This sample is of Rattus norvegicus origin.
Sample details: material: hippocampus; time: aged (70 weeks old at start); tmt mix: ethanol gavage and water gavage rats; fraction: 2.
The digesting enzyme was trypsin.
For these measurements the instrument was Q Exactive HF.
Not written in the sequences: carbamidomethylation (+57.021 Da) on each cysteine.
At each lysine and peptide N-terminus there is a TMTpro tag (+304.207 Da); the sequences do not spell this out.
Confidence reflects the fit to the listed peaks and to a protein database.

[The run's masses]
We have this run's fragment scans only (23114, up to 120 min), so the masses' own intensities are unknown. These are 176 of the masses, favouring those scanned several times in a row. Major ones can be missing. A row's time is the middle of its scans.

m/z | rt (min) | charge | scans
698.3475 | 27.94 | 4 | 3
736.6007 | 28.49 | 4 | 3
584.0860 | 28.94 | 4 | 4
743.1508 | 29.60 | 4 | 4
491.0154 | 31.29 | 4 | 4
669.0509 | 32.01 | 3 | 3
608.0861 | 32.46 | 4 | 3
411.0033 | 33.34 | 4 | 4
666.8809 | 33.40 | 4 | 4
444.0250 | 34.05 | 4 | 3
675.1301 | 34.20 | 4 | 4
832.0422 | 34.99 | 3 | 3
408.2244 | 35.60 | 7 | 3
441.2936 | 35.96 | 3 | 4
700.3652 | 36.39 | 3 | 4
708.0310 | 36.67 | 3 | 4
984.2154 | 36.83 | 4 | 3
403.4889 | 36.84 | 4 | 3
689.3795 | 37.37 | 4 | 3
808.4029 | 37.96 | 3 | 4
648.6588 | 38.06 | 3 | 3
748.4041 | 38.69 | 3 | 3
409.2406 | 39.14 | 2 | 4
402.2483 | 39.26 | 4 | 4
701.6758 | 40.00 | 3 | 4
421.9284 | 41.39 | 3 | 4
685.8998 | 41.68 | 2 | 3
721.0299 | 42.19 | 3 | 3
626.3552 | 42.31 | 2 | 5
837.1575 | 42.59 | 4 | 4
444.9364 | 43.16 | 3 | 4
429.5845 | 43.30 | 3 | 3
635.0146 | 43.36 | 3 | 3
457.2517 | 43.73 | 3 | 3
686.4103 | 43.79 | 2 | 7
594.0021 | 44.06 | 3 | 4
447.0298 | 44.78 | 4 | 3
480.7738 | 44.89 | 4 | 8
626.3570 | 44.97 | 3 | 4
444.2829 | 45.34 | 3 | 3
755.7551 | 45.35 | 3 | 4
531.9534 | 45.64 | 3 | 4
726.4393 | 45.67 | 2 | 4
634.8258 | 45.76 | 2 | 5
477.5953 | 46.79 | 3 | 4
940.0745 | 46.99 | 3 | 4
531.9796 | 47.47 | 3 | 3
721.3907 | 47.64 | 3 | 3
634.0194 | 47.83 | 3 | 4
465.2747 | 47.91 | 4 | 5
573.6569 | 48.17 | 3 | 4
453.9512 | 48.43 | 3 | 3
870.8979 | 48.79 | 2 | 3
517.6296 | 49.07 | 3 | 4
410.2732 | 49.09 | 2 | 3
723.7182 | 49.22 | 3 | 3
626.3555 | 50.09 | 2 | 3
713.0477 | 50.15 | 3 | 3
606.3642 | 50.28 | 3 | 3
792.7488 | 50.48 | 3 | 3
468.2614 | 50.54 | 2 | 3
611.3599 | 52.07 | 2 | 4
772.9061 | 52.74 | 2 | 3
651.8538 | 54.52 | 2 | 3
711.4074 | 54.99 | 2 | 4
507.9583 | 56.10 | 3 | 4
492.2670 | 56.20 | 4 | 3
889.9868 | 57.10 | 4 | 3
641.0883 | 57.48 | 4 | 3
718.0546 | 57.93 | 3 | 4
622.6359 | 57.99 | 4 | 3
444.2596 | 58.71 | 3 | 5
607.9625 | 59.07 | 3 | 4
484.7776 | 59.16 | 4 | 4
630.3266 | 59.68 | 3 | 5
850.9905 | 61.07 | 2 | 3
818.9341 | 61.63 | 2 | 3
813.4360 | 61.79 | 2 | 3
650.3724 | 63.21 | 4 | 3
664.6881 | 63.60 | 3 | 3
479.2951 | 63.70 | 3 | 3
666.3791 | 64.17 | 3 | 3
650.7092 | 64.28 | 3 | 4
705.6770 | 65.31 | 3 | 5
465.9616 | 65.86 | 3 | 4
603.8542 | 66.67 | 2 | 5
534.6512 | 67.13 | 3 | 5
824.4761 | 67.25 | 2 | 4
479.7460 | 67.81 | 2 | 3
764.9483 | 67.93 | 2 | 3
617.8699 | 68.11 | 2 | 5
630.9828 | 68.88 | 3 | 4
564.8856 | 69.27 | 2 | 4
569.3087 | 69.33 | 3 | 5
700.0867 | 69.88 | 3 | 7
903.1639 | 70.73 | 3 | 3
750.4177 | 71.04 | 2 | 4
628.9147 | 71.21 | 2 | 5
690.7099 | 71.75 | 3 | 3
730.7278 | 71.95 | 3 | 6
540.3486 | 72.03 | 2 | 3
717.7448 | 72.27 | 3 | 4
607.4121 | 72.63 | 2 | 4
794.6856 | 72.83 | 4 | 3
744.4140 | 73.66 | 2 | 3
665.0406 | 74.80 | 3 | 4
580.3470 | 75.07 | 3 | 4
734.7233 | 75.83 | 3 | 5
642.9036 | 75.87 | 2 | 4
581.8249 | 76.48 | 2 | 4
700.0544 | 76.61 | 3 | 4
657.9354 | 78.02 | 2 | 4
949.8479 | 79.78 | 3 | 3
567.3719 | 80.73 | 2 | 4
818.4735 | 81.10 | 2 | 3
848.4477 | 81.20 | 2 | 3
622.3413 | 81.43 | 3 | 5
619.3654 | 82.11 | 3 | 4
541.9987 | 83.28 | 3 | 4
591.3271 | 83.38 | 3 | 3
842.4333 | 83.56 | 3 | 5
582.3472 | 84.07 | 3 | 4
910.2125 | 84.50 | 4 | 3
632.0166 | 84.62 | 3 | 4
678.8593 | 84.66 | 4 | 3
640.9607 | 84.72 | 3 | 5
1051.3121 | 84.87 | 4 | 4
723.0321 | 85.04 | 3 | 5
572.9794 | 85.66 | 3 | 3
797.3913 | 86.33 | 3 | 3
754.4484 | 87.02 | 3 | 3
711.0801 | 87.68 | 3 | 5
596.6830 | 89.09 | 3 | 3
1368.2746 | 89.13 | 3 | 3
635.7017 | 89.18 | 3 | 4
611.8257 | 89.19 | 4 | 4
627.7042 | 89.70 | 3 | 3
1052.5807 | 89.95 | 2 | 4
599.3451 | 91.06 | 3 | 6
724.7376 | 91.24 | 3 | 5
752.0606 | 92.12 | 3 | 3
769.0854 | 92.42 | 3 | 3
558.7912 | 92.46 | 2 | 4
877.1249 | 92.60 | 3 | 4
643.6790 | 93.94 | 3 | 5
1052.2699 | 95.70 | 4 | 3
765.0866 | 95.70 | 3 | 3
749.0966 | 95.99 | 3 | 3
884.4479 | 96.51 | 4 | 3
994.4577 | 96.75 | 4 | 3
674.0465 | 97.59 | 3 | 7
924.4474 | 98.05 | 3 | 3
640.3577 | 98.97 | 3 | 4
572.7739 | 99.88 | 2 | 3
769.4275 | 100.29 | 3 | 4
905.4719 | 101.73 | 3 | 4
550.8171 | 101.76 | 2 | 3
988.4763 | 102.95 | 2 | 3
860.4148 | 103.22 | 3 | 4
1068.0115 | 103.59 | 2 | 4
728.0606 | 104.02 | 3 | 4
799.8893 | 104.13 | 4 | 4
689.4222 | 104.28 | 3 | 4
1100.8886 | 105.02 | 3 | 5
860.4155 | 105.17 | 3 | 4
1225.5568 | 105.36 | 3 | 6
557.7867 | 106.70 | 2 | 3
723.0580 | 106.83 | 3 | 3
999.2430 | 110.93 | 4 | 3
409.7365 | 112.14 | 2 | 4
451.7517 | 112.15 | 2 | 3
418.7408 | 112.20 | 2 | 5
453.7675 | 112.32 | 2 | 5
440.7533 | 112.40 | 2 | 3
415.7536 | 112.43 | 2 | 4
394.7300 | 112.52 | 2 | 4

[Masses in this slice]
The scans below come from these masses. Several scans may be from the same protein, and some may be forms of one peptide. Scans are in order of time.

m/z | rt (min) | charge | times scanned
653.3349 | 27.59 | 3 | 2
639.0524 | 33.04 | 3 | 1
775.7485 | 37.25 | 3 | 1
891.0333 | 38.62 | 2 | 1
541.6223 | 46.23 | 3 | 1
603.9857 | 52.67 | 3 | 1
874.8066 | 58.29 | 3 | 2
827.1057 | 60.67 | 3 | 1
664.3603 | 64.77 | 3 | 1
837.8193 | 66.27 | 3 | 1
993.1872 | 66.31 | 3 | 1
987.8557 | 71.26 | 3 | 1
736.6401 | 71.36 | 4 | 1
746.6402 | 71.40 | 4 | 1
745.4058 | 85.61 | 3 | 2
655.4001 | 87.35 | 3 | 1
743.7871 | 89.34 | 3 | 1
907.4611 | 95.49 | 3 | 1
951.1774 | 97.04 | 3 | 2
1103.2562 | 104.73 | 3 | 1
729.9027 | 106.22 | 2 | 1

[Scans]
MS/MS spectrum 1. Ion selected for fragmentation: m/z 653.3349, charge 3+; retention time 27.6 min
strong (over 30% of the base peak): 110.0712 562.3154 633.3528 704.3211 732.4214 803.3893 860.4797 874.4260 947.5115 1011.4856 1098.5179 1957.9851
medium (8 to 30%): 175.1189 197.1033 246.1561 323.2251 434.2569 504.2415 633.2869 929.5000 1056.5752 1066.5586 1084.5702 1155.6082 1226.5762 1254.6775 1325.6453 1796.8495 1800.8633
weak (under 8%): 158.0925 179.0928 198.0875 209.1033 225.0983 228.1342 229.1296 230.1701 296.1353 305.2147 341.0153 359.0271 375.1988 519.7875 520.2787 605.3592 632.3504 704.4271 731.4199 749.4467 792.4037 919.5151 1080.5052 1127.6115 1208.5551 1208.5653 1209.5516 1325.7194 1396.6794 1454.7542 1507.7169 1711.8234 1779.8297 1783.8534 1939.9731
Peptide call: EQAVQSHAVAEEEAR
Chance of being right: 99%
Protein: MICOS complex subunit Mic60 (Immt, Q3KR86)
What each peak is:
  175.1189 y1+
  246.1561 y2+
  375.1988 y3+
  504.2415 y4+
  633.2869 y5+
  704.3211 y6+
  803.3893 y7+
  874.4260 y8+
  1011.4856 y9+
  1098.5179 y10+
  1226.5762 y11+
  1325.6453 y12+
  1396.6794 y13+
  434.2569 b1+
  562.3154 b2+
  633.3528 b3+
  732.4214 b4+
  860.4797 b5+
  947.5115 b6+
  1084.5702 b7+
  1155.6082 b8+
  1254.6775 b9+
  1325.7194 b10+
  1454.7542 b11+
  792.4037 b12++
  158.0925 y1-NH3+
  229.1296 y2-NH3+
  1080.5052 y10-H2O+
  1208.5653 y11-H2O+
  1209.5516 y11-NH3+
  1507.7169 y14-NH3+
  929.5000 b6-H2O+
  1066.5586 b7-H2O+
  605.3592 a3+
  704.4271 a4+
  919.5151 a6+
  1056.5752 a7+
  1127.6115 a8+
  1957.9851 prec+
  197.1033 internal SH-CO
  209.1033 internal HA
  225.0983 internal SH
  228.1342 internal VQ
  296.1353 internal SHA
  110.0712 imm(H)
  305.2147 whole tag

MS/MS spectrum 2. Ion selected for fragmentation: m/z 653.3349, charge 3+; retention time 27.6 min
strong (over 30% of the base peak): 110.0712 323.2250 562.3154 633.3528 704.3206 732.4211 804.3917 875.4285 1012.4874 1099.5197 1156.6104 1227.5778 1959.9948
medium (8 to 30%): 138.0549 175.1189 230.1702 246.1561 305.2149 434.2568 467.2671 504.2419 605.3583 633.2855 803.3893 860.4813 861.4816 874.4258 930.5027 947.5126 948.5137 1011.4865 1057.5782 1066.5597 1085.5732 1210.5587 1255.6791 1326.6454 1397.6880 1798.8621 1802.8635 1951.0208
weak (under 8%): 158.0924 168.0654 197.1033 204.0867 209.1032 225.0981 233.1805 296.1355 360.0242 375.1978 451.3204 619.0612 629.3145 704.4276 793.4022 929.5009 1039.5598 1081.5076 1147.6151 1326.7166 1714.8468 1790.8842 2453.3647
The same precursor as scan 1 and at about the same time. Recurring here: scan 1's y2+, y3+, y4+, y5+, y6+, y7+, y8+ and y9+.
Peptide call: EQAVQSHAVAEEEAR
Chance of being right: 99%
Protein: MICOS complex subunit Mic60 (Immt, Q3KR86)
What each peak is:
  175.1189 y1+
  246.1561 y2+
  375.1978 y3+
  504.2419 y4+
  633.2855 y5+
  704.3206 y6+
  803.3893 y7+
  874.4258 y8+
  1011.4865 y9+
  434.2568 b1+
  562.3154 b2+
  633.3528 b3+
  732.4211 b4+
  860.4813 b5+
  947.5126 b6+
  158.0924 y1-NH3+
  929.5009 b6-H2O+
  1066.5597 b7-H2O+
  605.3583 a3+
  704.4276 a4+
  197.1033 internal SH-CO
  209.1032 internal HA
  225.0981 internal SH
  296.1355 internal SHA
  110.0712 imm(H)
  305.2149 whole tag

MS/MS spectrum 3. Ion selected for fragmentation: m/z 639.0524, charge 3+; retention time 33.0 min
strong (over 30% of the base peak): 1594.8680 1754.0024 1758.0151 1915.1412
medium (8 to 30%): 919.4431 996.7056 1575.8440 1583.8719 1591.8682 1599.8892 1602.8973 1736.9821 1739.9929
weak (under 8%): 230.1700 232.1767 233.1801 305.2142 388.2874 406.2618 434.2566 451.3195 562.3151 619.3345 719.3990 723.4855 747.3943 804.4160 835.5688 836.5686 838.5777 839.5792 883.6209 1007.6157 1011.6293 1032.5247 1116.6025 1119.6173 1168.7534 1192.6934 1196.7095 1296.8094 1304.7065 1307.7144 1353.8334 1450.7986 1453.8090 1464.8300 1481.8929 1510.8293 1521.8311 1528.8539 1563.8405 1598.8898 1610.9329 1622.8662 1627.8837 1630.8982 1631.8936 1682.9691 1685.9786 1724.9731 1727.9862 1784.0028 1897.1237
Peptide call: EQGQGDLKK
Chance of being right: 90%
Protein: Signal recognition particle subunit SRP72 (rCG_57035, A6JCW4)
What each peak is:
  451.3195 y1+
  883.6209 y2+
  996.7056 y3+
  1168.7534 y5+
  1296.8094 y6+
  1353.8334 y7+
  1481.8929 y8+
  434.2566 b1+
  562.3151 b2+
  619.3345 b3+
  747.3943 b4+
  804.4160 b5+
  919.4431 b6+
  1032.5247 b7+
  1464.8300 b8+
  406.2618 a1+
  719.3990 a4+
  1915.1412 prec+
  305.2142 whole tag

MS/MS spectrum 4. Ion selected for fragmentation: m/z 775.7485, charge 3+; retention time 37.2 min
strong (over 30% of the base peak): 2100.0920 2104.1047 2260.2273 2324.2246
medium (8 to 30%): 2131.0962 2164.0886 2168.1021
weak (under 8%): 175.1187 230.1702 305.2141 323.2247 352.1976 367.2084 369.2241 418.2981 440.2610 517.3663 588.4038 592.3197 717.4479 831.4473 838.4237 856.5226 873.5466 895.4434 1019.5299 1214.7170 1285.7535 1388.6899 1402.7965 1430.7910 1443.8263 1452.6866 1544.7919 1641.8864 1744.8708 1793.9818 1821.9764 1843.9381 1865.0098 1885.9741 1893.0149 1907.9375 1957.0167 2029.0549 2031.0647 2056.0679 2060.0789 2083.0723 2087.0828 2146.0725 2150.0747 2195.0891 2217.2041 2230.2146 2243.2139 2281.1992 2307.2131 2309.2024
Peptide call: IVAERPGTNSTGPGPM(ox)APPR
Chance of being right: 90%
Protein: Transcription intermediary factor 1-beta (Trim28, O08629)
What each peak is:
  175.1187 y1+
  369.2241 y3+
  440.2610 y4+
  838.4237 y8+
  895.4434 y9+
  1452.6866 y15+
  1907.9375 y19+
  418.2981 b1+
  517.3663 b2+
  588.4038 b3+
  717.4479 b4+
  873.5466 b5+
  1430.7910 b11+
  1641.8864 b14+
  1885.9741 b16+
  1957.0167 b17+
  352.1976 y3-NH3+
  831.4473 y9-CH4SO+
  1019.5299 y11-CH4SO+
  1388.6899 y15-CH4SO+
  1544.7919 y16-CH4SO+
  1744.8708 y18-CH4SO+
  1843.9381 y19-CH4SO+
  856.5226 b5-NH3+
  1821.9764 b16-CH4SO+
  1893.0149 b17-CH4SO+
  1402.7965 a11+
  305.2141 whole tag

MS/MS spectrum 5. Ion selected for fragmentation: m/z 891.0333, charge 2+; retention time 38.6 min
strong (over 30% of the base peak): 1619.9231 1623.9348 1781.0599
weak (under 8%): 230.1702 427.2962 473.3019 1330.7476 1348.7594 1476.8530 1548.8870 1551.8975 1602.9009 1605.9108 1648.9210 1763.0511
Peptide call: AKEELEK + a sodium ion in place of a proton (+21.982 Da) (site open)
Chance of being right: 40%
Alternative assignments: anything else [60%]
Protein: MICOS complex subunit Mic60 (Immt, Q3KR86), if the peptide is right
What each peak is:
  1330.7476 b6+
  1781.0599 prec+

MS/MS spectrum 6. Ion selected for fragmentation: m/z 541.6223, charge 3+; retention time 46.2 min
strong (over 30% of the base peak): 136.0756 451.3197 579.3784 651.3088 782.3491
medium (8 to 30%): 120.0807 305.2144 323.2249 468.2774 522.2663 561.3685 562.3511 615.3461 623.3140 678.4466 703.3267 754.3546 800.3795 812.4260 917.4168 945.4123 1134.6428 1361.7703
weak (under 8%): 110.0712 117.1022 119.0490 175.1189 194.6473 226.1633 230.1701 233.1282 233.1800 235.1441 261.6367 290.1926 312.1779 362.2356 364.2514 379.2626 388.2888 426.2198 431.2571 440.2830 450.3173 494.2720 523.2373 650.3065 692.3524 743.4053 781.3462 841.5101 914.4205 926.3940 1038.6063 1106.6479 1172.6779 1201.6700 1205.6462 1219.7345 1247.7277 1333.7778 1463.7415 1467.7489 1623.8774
Peptide call: GCEMYVQK
Chance of being right: 99%
Protein: cAMP-dependent protein kinase type I-beta regulatory subunit (Prkar1b, P81377)
What each peak is:
  451.3197 y1+
  226.1633 y1++
  579.3784 y2+
  290.1926 y2++
  678.4466 y3+
  841.5101 y4+
  362.2356 b1+
  522.2663 b2+
  651.3088 b3+
  782.3491 b4+
  945.4123 b5+
  561.3685 y2-H2O+
  562.3511 y2-NH3+
  494.2720 a2+
  623.3140 a3+
  754.3546 a4+
  917.4168 a5+
  136.0756 imm(Y)
  305.2144 whole tag

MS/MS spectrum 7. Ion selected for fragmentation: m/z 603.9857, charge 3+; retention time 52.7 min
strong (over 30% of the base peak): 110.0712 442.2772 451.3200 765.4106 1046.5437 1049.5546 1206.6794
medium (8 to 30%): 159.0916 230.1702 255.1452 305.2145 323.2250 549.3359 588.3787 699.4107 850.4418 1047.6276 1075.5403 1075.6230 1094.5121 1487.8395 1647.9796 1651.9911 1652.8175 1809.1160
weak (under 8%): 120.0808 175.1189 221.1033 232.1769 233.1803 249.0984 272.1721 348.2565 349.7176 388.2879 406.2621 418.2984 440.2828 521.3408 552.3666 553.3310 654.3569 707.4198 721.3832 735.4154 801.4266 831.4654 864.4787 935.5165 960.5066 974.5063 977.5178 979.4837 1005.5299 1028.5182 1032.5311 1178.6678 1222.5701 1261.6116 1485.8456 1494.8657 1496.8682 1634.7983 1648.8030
Peptide call: PFWDEDQHK
Chance of being right: 99%
Protein: Calcium/calmodulin-dependent protein kinase type II subunit beta (Camk2b, P08413) (or a close relative)
What each peak is:
  451.3200 y1+
  588.3787 y2+
  831.4654 y4+
  960.5066 y5+
  1075.5403 y6+
  1261.6116 y7+
  549.3359 b2+
  735.4154 b3+
  850.4418 b4+
  979.4837 b5+
  1094.5121 b6+
  1222.5701 b7+
  699.4107 y3-NH3+
  521.3408 a2+
  707.4198 a3+
  110.0712 imm(H)
  120.0808 imm(F)
  159.0916 imm(W)
  305.2145 whole tag

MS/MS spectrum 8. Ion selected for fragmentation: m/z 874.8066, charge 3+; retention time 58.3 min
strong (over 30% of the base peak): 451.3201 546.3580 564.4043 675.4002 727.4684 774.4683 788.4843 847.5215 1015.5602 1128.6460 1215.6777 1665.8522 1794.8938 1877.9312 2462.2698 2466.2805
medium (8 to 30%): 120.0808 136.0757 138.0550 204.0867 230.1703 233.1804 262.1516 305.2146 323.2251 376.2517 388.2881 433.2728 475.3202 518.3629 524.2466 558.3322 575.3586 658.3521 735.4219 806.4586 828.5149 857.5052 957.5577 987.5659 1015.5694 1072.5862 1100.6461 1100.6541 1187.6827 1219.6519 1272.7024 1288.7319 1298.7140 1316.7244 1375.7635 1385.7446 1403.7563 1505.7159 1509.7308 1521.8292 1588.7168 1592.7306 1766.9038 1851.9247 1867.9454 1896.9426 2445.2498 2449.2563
Peptide call: RNPNTQLSTSFDETYIK
Chance of being right: 99%
Protein: Neuronal tyrosine-phosphorylated phosphoinositide-3-kinase adaptor 2 (Nyap2, A0A8I5ZK71)
What each peak is:
  451.3201 y1+
  564.4043 y2+
  727.4684 y3+
  828.5149 y4+
  957.5577 y5+
  1072.5862 y6+
  1219.6519 y7+
  575.3586 b2+
  1015.5602 b6+
  1128.6460 b7+
  1215.6777 b8+
  1316.7244 b9+
  1403.7563 b10+
  1665.8522 b12+
  1794.8938 b13+
  558.3322 b2-NH3+
  1298.7140 b9-H2O+
  1385.7446 b10-H2O+
  1877.9312 b14-H2O+
  987.5659 a6+
  1100.6461 a7+
  1187.6827 a8+
  1288.7319 a9+
  1375.7635 a10+
  1766.9038 a13+
  120.0808 imm(F)
  136.0757 imm(Y)
  305.2146 whole tag

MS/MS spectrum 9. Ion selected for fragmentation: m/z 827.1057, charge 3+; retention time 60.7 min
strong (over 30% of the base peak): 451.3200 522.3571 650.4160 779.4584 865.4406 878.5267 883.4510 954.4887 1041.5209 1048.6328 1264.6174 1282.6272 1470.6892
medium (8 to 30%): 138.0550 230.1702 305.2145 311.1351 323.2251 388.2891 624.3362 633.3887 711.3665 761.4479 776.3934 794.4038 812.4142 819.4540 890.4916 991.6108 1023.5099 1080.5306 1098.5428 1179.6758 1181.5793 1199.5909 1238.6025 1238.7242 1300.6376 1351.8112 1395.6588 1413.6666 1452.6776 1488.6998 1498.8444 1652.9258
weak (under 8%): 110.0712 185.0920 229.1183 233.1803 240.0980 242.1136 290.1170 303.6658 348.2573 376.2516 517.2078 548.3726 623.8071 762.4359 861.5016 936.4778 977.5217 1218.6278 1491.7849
Peptide call: ATM(ox)STAASGTTMGLVEQAK
Chance of being right: 99%
Protein: Calcium/calmodulin-dependent protein kinase type II subunit beta (Camk2b, P08413)
What each peak is:
  451.3200 y1+
  522.3571 y2+
  650.4160 y3+
  779.4584 y4+
  878.5267 y5+
  991.6108 y6+
  1048.6328 y7+
  1179.6758 y8+
  376.2516 b1+
  624.3362 b3+
  711.3665 b4+
  812.4142 b5+
  883.4510 b6+
  954.4887 b7+
  1041.5209 b8+
  1098.5428 b9+
  1199.5909 b10+
  1300.6376 b11+
  1488.6998 b13+
  633.3887 y3-NH3+
  761.4479 y4-H2O+
  762.4359 y4-NH3+
  861.5016 y5-NH3+
  794.4038 b5-H2O+
  819.4540 b6-CH4SO+
  865.4406 b6-H2O+
  890.4916 b7-CH4SO+
  936.4778 b7-H2O+
  977.5217 b8-CH4SO+
  1023.5099 b8-H2O+
  1080.5306 b9-H2O+
  1181.5793 b10-H2O+
  1282.6272 b11-H2O+
  1413.6666 b12-H2O+
  1470.6892 b13-H2O+
  348.2573 a1+
  229.1183 internal VE
  290.1170 internal TMG
  305.2145 whole tag

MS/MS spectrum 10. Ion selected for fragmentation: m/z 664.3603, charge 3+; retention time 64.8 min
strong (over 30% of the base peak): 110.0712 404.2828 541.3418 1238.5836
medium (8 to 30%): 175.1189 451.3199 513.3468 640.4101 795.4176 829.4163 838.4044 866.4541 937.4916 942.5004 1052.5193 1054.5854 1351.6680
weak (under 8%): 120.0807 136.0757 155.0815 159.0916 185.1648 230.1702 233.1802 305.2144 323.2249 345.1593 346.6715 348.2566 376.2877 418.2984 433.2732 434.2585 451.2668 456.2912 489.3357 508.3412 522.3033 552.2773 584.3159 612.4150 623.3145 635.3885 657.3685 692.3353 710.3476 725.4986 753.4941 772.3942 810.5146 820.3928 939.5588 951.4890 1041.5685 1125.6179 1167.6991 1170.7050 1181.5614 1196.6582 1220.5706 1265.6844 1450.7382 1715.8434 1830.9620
Peptide call: VHVIGEDAACIAYIR
Chance of being right: 99%
Protein: Calcium/calmodulin-dependent protein kinase type II subunit beta (Camk2b, P08413) (or a close relative)
What each peak is:
  175.1189 y1+
  451.2668 y3+
  522.3033 y4+
  635.3885 y5+
  795.4176 y6+
  866.4541 y7+
  937.4916 y8+
  1052.5193 y9+
  1181.5614 y10+
  1238.5836 y11+
  1351.6680 y12+
  1450.7382 y13+
  404.2828 b1+
  541.3418 b2+
  640.4101 b3+
  753.4941 b4+
  810.5146 b5+
  939.5588 b6+
  1054.5854 b7+
  1125.6179 b8+
  1196.6582 b9+
  1220.5706 y11-H2O+
  376.2877 a1+
  513.3468 a2+
  612.4150 a3+
  725.4986 a4+
  345.1593 internal ACI
  110.0712 imm(H)
  136.0757 imm(Y)
  305.2144 whole tag

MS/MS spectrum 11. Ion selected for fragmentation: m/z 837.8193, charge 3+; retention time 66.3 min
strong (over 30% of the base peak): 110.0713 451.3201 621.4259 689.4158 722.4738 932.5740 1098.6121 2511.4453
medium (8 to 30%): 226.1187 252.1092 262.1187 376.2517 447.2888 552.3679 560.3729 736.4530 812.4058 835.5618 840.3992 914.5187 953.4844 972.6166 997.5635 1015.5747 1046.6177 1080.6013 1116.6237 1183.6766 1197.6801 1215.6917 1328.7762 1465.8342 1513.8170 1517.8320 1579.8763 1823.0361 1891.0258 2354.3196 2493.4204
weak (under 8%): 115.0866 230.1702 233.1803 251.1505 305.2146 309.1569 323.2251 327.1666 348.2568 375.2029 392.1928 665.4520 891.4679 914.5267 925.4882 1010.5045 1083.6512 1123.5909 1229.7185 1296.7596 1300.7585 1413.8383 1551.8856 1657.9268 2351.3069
Peptide call: AALEPQTTVIHNPVDGIK
Chance of being right: 99%
Protein: Calcium/calmodulin-dependent protein kinase type II subunit beta (Camk2b, P08413)
What each peak is:
  451.3201 y1+
  621.4259 y3+
  736.4530 y4+
  932.5740 y6+
  1046.6177 y7+
  1183.6766 y8+
  1296.7596 y9+
  1823.0361 y14+
  376.2517 b1+
  447.2888 b2+
  560.3729 b3+
  689.4158 b4+
  914.5267 b6+
  1015.5747 b7+
  1116.6237 b8+
  1215.6917 b9+
  1328.7762 b10+
  1465.8342 b11+
  1579.8763 b12+
  1891.0258 b15+
  997.5635 b7-H2O+
  1098.6121 b8-H2O+
  1197.6801 b9-H2O+
  348.2568 a1+
  1551.8856 a12+
  2511.4453 prec+
  226.1187 internal PQ
  251.1505 internal IH
  252.1092 internal HN
  309.1569 internal PQT-H2O
  327.1666 internal PQT
  110.0713 imm(H)
  305.2146 whole tag

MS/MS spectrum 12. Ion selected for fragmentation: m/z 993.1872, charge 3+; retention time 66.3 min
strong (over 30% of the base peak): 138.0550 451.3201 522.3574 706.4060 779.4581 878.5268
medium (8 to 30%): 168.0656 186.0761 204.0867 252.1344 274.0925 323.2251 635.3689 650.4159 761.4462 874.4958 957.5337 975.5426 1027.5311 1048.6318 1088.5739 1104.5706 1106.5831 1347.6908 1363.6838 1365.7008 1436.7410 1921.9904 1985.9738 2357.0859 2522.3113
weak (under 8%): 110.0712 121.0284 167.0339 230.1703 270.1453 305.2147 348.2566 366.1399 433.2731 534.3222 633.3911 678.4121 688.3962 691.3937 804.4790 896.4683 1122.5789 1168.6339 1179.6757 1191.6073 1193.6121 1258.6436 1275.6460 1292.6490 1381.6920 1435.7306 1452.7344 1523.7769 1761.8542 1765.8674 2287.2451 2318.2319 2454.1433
Against scan 9, the neutral mass is about 498.24 Da heavier. The peaks in common include that scan's y1+, y2+, y3+, y4+, y5+, y7+ and y8+. Shifted by that mass: that scan's b1+ to 874.4958 (b6+ here), b3+ to 1122.5789 (b8+ here), b6+ to 1381.6920 (b11+ here), b7+ to 1452.7344 (b12+ here).
Peptide call: QTTAPATM(ox)STAASGTTMGLVEQAK
Chance of being right: 65%
Alternative assignments: QTTAPATMSTAASGTTM(ox)GLVEQAK [35%]
Localization is not certain.
Protein: Calcium/calmodulin-dependent protein kinase type II subunit beta (Camk2b, P08413)
What each peak is for the leading candidate:
  451.3201 y1+
  522.3574 y2+
  650.4159 y3+
  779.4581 y4+
  878.5268 y5+
  1048.6318 y7+
  1179.6757 y8+
  691.3937 y10++
  433.2731 b1+
  534.3222 b2+
  635.3689 b3+
  706.4060 b4+
  874.4958 b6+
  975.5426 b7+
  1122.5789 b8+
  1381.6920 b11+
  1452.7344 b12+
  633.3911 y3-NH3+
  761.4462 y4-H2O+
  1985.9738 y17-NH3+
  688.3962 b4-H2O+
  957.5337 b7-H2O+
  1104.5706 b8-H2O+
  1191.6073 b9-H2O+
  1292.6490 b10-H2O+
  1363.6838 b11-H2O+
  678.4121 a4+
  252.1344 internal TAP-H2O
  270.1453 internal TAP
  305.2147 whole tag

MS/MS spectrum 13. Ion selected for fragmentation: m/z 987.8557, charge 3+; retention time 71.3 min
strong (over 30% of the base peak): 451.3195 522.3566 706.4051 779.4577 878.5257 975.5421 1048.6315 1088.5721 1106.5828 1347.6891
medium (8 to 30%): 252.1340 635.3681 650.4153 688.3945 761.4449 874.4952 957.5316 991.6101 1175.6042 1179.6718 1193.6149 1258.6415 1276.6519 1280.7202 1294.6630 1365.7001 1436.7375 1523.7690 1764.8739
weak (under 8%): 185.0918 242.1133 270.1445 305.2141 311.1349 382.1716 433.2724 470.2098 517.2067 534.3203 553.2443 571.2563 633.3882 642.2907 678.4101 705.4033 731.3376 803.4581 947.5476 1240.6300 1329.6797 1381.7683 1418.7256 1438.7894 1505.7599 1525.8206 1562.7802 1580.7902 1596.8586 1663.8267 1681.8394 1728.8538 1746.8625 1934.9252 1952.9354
Relative to scan 9, the neutral mass is about 482.25 Da heavier. The peaks in common include scan 9's y1+, y2+, y3+, y4+, y5+, y6+, y7+ and y8+. Moved by the same mass: that scan's b3+ to 1106.5828 (b8+ here), b4+ to 1193.6149 (b9+ here), b5+ to 1294.6630 (b10+ here), b6+ to 1365.7001 (b11+ here), b7+ to 1436.7375 (b12+ here).
Peptide call: QTTAPATMSTAASGTTMGLVEQAK
Chance of being right: 99%
Protein: Calcium/calmodulin-dependent protein kinase type II subunit beta (Camk2b, P08413)
What each peak is:
  451.3195 y1+
  522.3566 y2+
  650.4153 y3+
  779.4577 y4+
  878.5257 y5+
  991.6101 y6+
  1048.6315 y7+
  1179.6718 y8+
  1280.7202 y9+
  1381.7683 y10+
  1438.7894 y11+
  1525.8206 y12+
  1596.8586 y13+
  433.2724 b1+
  534.3203 b2+
  635.3681 b3+
  706.4051 b4+
  803.4581 b5+
  874.4952 b6+
  975.5421 b7+
  1106.5828 b8+
  1193.6149 b9+
  1294.6630 b10+
  1365.7001 b11+
  1436.7375 b12+
  1523.7690 b13+
  1580.7902 b14+
  1681.8394 b15+
  633.3882 y3-NH3+
  761.4449 y4-H2O+
  688.3945 b4-H2O+
  957.5316 b7-H2O+
  1088.5721 b8-H2O+
  1175.6042 b9-H2O+
  1276.6519 b10-H2O+
  1347.6891 b11-H2O+
  1418.7256 b12-H2O+
  1505.7599 b13-H2O+
  1562.7802 b14-H2O+
  1663.8267 b15-H2O+
  1764.8739 b16-H2O+
  1952.9354 b18-H2O+
  678.4101 a4+
  947.5476 a7+
  252.1340 internal TAP-H2O
  270.1445 internal TAP
  305.2141 whole tag

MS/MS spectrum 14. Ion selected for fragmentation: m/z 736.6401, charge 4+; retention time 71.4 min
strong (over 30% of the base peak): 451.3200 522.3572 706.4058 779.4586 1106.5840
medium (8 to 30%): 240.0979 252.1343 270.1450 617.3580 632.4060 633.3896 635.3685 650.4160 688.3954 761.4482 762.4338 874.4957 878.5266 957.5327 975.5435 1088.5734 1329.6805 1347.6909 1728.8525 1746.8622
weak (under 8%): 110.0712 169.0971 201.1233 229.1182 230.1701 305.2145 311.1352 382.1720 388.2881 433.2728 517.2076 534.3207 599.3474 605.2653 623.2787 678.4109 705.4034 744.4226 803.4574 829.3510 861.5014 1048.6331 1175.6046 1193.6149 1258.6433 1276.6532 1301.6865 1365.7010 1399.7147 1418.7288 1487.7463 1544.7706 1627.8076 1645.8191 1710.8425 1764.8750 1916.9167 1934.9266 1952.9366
Relative to scan 13, the neutral mass is about 18.01 Da lighter. The peaks in common include that scan's b8+, b9+, y1+, y2+, y3+, y4+, y5+ and y7+. Moved by the same mass: scan 13's b10+ to 1276.6532, b11+ to 1347.6909, b12+ to 1418.7288.
Peptide call: QTTAPATMST(-h2o)AASGTTMGLVEQAK
Chance of being right: 80%
Alternative assignments: QTTAPATMS(-h2o)TAASGTTMGLVEQAK [5%]
Localization is not certain.
Protein: Calcium/calmodulin-dependent protein kinase type II subunit beta (Camk2b, P08413)
What each peak is for the leading candidate:
  451.3200 y1+
  522.3572 y2+
  650.4160 y3+
  779.4586 y4+
  878.5266 y5+
  1048.6331 y7+
  433.2728 b1+
  534.3207 b2+
  635.3685 b3+
  706.4058 b4+
  803.4574 b5+
  874.4957 b6+
  975.5435 b7+
  1106.5840 b8+
  1193.6149 b9+
  1276.6532 b10+
  1347.6909 b11+
  1418.7288 b12+
  1764.8750 b16+
  1952.9366 b18+
  632.4060 y3-H2O+
  633.3896 y3-NH3+
  761.4482 y4-H2O+
  762.4338 y4-NH3+
  861.5014 y5-NH3+
  617.3580 b3-H2O+
  688.3954 b4-H2O+
  957.5327 b7-H2O+
  1088.5734 b8-H2O+
  1175.6046 b9-H2O+
  1258.6433 b10-H2O+
  1329.6805 b11-H2O+
  1487.7463 b13-H2O+
  1544.7706 b14-H2O+
  1645.8191 b15-H2O+
  1746.8622 b16-H2O+
  1934.9266 b18-H2O+
  678.4109 a4+
  169.0971 internal AP
  201.1233 internal VE-CO
  229.1182 internal VE
  252.1343 internal TAP-H2O
  270.1450 internal TAP
  305.2145 whole tag

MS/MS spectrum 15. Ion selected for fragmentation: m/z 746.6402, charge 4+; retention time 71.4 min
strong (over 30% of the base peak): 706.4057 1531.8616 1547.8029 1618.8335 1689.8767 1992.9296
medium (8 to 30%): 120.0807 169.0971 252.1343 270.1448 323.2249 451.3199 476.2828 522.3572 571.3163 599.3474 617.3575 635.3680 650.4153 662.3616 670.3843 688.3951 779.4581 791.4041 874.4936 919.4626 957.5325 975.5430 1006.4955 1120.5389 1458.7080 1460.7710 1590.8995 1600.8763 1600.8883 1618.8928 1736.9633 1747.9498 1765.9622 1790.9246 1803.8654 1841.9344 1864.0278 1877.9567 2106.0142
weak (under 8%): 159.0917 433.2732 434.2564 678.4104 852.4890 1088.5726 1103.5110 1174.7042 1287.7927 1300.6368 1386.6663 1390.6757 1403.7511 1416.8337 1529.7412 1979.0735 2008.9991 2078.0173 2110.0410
Peptide call: not identified

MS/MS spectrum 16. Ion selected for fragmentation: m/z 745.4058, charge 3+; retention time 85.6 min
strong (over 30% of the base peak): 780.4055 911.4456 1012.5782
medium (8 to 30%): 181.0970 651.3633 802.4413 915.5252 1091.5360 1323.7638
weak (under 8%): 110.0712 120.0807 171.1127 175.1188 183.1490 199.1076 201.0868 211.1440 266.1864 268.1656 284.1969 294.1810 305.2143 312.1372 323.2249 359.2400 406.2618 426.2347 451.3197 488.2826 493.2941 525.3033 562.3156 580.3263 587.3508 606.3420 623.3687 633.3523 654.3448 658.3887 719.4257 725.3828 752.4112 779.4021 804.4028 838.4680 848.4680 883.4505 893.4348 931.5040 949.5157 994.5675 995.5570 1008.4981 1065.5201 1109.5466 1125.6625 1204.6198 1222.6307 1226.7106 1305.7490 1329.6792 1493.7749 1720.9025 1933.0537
Peptide call: TSSAEMPTIPLGSAVEAIR
Chance of being right: 99%
Protein: MICOS complex subunit Mic60 (Immt, Q3KR86)
What each peak is:
  175.1188 y1+
  359.2400 y3+
  488.2826 y4+
  587.3508 y5+
  294.1810 y5++
  658.3887 y6+
  802.4413 y8+
  915.5252 y9+
  1012.5782 y10+
  1125.6625 y11+
  1226.7106 y12+
  1323.7638 y13+
  406.2618 b1+
  493.2941 b2+
  580.3263 b3+
  651.3633 b4+
  780.4055 b5+
  911.4456 b6+
  1008.4981 b7+
  1109.5466 b8+
  1222.6307 b9+
  994.5675 y10-H2O+
  995.5570 y10-NH3+
  1305.7490 y13-H2O+
  562.3156 b3-H2O+
  633.3523 b4-H2O+
  893.4348 b6-H2O+
  1091.5360 b8-H2O+
  1204.6198 b9-H2O+
  623.3687 a4+
  752.4112 a5+
  883.4505 a6+
  171.1127 internal LG
  181.0970 internal PT-H2O
  183.1490 internal IP-CO
  199.1076 internal PT
  201.0868 internal AE
  211.1440 internal IP
  268.1656 internal PLG
  426.2347 internal PLGSA
  525.3033 internal PLGSAV
  305.2143 whole tag

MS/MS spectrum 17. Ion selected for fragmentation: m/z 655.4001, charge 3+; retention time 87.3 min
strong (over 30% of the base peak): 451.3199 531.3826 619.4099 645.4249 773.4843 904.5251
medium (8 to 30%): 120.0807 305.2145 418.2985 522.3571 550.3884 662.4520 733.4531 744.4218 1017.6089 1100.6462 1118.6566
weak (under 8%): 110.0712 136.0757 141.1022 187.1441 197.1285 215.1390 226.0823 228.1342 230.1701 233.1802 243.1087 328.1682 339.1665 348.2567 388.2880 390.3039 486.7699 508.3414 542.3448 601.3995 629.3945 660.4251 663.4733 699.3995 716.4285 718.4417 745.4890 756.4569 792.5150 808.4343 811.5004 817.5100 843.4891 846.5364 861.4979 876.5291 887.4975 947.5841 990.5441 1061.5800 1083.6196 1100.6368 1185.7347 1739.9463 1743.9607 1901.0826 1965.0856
Peptide call: LINQMLTINPAK
Chance of being right: 99%
Protein: Calcium/calmodulin-dependent protein kinase type II subunit beta (Camk2b, P08413) (or a close relative)
What each peak is:
  451.3199 y1+
  522.3571 y2+
  619.4099 y3+
  733.4531 y4+
  846.5364 y5+
  947.5841 y6+
  418.2985 b1+
  531.3826 b2+
  645.4249 b3+
  773.4843 b4+
  904.5251 b5+
  1017.6089 b6+
  1118.6566 b7+
  601.3995 y3-H2O+
  716.4285 y4-NH3+
  756.4569 b4-NH3+
  887.4975 b5-NH3+
  1100.6462 b7-H2O+
  390.3039 a1+
  745.4890 a4+
  876.5291 a5+
  187.1441 internal LT-CO
  197.1285 internal LT-H2O
  215.1390 internal LT
  228.1342 internal IN
  243.1087 internal NQ
  305.2145 whole tag

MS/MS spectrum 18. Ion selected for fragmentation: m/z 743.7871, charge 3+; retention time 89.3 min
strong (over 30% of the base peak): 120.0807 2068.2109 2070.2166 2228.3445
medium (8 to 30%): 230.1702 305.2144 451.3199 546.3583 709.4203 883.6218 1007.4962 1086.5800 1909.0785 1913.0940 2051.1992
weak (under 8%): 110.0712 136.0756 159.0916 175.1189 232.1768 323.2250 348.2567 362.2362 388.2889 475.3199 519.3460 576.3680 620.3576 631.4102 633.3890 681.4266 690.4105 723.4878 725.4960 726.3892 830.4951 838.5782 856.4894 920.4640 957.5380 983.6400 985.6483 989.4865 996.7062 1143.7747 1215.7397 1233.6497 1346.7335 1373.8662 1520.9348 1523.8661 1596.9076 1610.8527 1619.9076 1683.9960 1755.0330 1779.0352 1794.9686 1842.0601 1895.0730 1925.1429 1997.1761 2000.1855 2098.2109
Peptide call: GLAYFTEFLKK
Chance of being right: 99%
Protein: Regulator of G-protein signaling 14 (Rgs14, O08773)
What each peak is:
  451.3199 y1+
  883.6218 y2+
  996.7062 y3+
  1143.7747 y4+
  1373.8662 y6+
  1520.9348 y7+
  1683.9960 y8+
  1755.0330 y9+
  362.2362 b1+
  475.3199 b2+
  546.3583 b3+
  709.4203 b4+
  856.4894 b5+
  957.5380 b6+
  1086.5800 b7+
  1233.6497 b8+
  1346.7335 b9+
  1779.0352 b10+
  681.4266 a4+
  120.0807 imm(F)
  136.0756 imm(Y)
  305.2144 whole tag

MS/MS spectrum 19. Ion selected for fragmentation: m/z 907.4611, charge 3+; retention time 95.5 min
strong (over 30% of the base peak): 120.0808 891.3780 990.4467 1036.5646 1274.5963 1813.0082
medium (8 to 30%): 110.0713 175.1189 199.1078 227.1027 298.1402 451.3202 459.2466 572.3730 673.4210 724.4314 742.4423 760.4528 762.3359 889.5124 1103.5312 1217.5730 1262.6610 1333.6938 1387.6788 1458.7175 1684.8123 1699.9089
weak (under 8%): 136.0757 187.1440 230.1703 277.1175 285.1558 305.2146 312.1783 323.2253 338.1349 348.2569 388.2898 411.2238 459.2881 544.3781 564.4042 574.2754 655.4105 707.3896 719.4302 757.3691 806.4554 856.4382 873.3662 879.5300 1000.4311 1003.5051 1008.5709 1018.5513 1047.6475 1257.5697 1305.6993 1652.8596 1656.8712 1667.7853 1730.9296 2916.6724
Peptide call: PGLTSFEPEALGNLVEGMDFHR
Chance of being right: 99%
Protein: Calcium/calmodulin-dependent protein kinase type II subunit beta (Camk2b, P08413)
What each peak is:
  175.1189 y1+
  312.1783 y2+
  459.2466 y3+
  574.2754 y4+
  762.3359 y6+
  891.3780 y7+
  990.4467 y8+
  1103.5312 y9+
  1217.5730 y10+
  1274.5963 y11+
  1387.6788 y12+
  1458.7175 y13+
  1684.8123 y15+
  459.2881 b2+
  572.3730 b3+
  673.4210 b4+
  760.4528 b5+
  1036.5646 b7+
  1262.6610 b9+
  1333.6938 b10+
  1730.9296 b14+
  873.3662 y7-H2O+
  1257.5697 y11-NH3+
  1667.7853 y15-NH3+
  655.4105 b4-H2O+
  742.4423 b5-H2O+
  889.5124 b6-H2O+
  1018.5513 b7-H2O+
  544.3781 a3+
  1008.5709 a7+
  1305.6993 a10+
  199.1078 internal EP-CO
  227.1027 internal EP
  277.1175 internal FE
  285.1558 internal LGN
  298.1402 internal PEA
  411.2238 internal PEAL
  110.0713 imm(H)
  120.0808 imm(F)
  305.2146 whole tag

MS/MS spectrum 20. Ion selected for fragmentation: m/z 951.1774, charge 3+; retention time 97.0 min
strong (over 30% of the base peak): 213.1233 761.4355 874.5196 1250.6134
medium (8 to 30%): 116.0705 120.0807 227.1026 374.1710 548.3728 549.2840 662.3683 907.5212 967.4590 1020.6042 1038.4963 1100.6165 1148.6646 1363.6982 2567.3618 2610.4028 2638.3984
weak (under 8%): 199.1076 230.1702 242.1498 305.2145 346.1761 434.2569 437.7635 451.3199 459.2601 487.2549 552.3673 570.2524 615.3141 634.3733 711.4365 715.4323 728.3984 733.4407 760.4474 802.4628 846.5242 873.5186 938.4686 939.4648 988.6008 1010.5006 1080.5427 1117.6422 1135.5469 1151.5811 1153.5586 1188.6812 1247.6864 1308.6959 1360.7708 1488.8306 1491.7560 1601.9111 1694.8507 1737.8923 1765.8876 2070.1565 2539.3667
Peptide call: EDLVLPEFLQLPSQRPGSQEAPP
Chance of being right: 99%
Protein: Regulator of G-protein signaling 14 (Rgs14, O08773)
What each peak is:
  116.0705 y1+
  213.1233 y2+
  938.4686 y9+
  1153.5586 y11+
  1250.6134 y12+
  1363.6982 y13+
  1491.7560 y14+
  434.2569 b1+
  549.2840 b2+
  662.3683 b3+
  761.4355 b4+
  874.5196 b5+
  1100.6165 b7+
  1247.6864 b8+
  1360.7708 b9+
  1488.8306 b10+
  1601.9111 b11+
  2070.1565 b15+
  1135.5469 y11-H2O+
  634.3733 a3+
  733.4407 a4+
  846.5242 a5+
  199.1076 internal PE-CO
  227.1026 internal PE
  242.1498 internal LQ
  374.1710 internal PEF
  487.2549 internal LPEF
  570.2524 internal PGSQEA
  615.3141 internal PEFLQ
  728.3984 internal PEFLQL
  120.0807 imm(F)
  305.2145 whole tag

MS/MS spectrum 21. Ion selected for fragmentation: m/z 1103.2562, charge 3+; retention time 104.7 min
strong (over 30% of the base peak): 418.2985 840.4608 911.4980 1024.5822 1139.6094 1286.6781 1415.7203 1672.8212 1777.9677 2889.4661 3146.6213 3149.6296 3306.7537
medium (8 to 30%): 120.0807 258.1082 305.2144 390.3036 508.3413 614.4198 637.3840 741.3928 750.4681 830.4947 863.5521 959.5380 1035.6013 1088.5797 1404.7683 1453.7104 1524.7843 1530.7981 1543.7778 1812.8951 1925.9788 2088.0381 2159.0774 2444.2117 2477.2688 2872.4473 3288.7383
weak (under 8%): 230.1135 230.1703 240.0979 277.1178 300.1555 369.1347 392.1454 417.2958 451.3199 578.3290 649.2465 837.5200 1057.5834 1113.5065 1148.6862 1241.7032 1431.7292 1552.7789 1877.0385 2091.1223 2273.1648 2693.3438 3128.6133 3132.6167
Peptide call: no confident match

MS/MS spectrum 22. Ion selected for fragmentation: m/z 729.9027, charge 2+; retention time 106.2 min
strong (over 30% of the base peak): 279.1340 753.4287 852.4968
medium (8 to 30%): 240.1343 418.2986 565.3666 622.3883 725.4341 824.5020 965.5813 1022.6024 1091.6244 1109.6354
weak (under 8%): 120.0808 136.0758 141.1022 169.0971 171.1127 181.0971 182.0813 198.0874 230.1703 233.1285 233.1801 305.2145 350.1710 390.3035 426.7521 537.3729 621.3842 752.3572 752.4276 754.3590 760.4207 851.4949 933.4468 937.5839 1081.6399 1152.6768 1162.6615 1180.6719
Peptide call: LFGMVLGSAPY
Chance of being right: 99%
Protein: MICOS complex subunit Mic60 (Immt, Q3KR86)
What each peak is:
  182.0813 y1+
  279.1340 y2+
  350.1710 y3+
  418.2986 b1+
  565.3666 b2+
  622.3883 b3+
  753.4287 b4+
  852.4968 b5+
  965.5813 b6+
  1022.6024 b7+
  1109.6354 b8+
  1180.6719 b9+
  1091.6244 b8-H2O+
  1162.6615 b9-H2O+
  390.3035 a1+
  537.3729 a2+
  725.4341 a4+
  824.5020 a5+
  937.5839 a6+
  1081.6399 a8+
  1152.6768 a9+
  141.1022 internal AP-CO
  169.0971 internal AP
  171.1127 internal LG
  120.0808 imm(F)
  136.0758 imm(Y)
  305.2145 whole tag

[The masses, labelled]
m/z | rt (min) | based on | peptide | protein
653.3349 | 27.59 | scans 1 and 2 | EQAVQSHAVAEEEAR | Immt
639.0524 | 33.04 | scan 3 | EQGQGDLKK | Signal recognition particle subunit SRP72 (A6JCW4)
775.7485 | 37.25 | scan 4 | IVAERPGTNSTGPGPM(ox)APPR | Trim28
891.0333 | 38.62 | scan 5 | AKEELEK with a sodium ion in place of a proton (+21.982 Da); the site is not settled (only a guess) | Immt, if the peptide is right
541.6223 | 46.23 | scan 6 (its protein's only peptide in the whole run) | GCEMYVQK | Prkar1b (rests on one peptide)
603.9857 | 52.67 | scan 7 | PFWDEDQHK | Camk2b (or a close relative)
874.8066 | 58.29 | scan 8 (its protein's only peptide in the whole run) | RNPNTQLSTSFDETYIK | Nyap2 (rests on one peptide)
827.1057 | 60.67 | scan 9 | ATM(ox)STAASGTTMGLVEQAK | Camk2b
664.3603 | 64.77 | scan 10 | VHVIGEDAACIAYIR | Camk2b (or a close relative)
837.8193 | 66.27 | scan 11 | AALEPQTTVIHNPVDGIK | Camk2b
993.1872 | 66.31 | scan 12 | QTTAPATM(ox)STAASGTTMGLVEQAK (site uncertain) | Camk2b
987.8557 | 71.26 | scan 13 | QTTAPATMSTAASGTTMGLVEQAK | Camk2b
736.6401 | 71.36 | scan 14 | QTTAPATMST(-h2o)AASGTTMGLVEQAK (site uncertain) | Camk2b
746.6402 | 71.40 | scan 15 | no label | -
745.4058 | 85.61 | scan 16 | TSSAEMPTIPLGSAVEAIR | Immt
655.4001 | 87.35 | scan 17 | LINQMLTINPAK | Camk2b (or a close relative)
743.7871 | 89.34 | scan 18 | GLAYFTEFLKK | Rgs14
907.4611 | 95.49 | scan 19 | PGLTSFEPEALGNLVEGMDFHR | Camk2b
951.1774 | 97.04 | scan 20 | EDLVLPEFLQLPSQRPGSQEAPP | Rgs14
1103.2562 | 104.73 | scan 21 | no label | -
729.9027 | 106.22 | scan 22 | LFGMVLGSAPY | Immt

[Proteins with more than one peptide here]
- Scans 1, 2, 16 and 22: 3 peptides of MICOS complex subunit Mic60 (Immt, Q3KR86). These scans cover residues 85-95, 502-516 and 534-552 of its 609 residues. Scan 5 may belong here too.
- Scans 7, 9, 10, 11, 12, 13, 14, 17 and 19: 7 peptides of Calcium/calmodulin-dependent protein kinase type II subunit beta (Camk2b, P08413). These scans cover residues 213-221, 248-259, 319-342, 375-392, 439-460 and 483-497 of its 542 residues. 3 of the peptides could also come from a close relative.
- Scans 18 and 20: 2 peptides of Regulator of G-protein signaling 14 (Rgs14, O08773). These scans cover residues 77-87 and 522-544 of its 544 residues.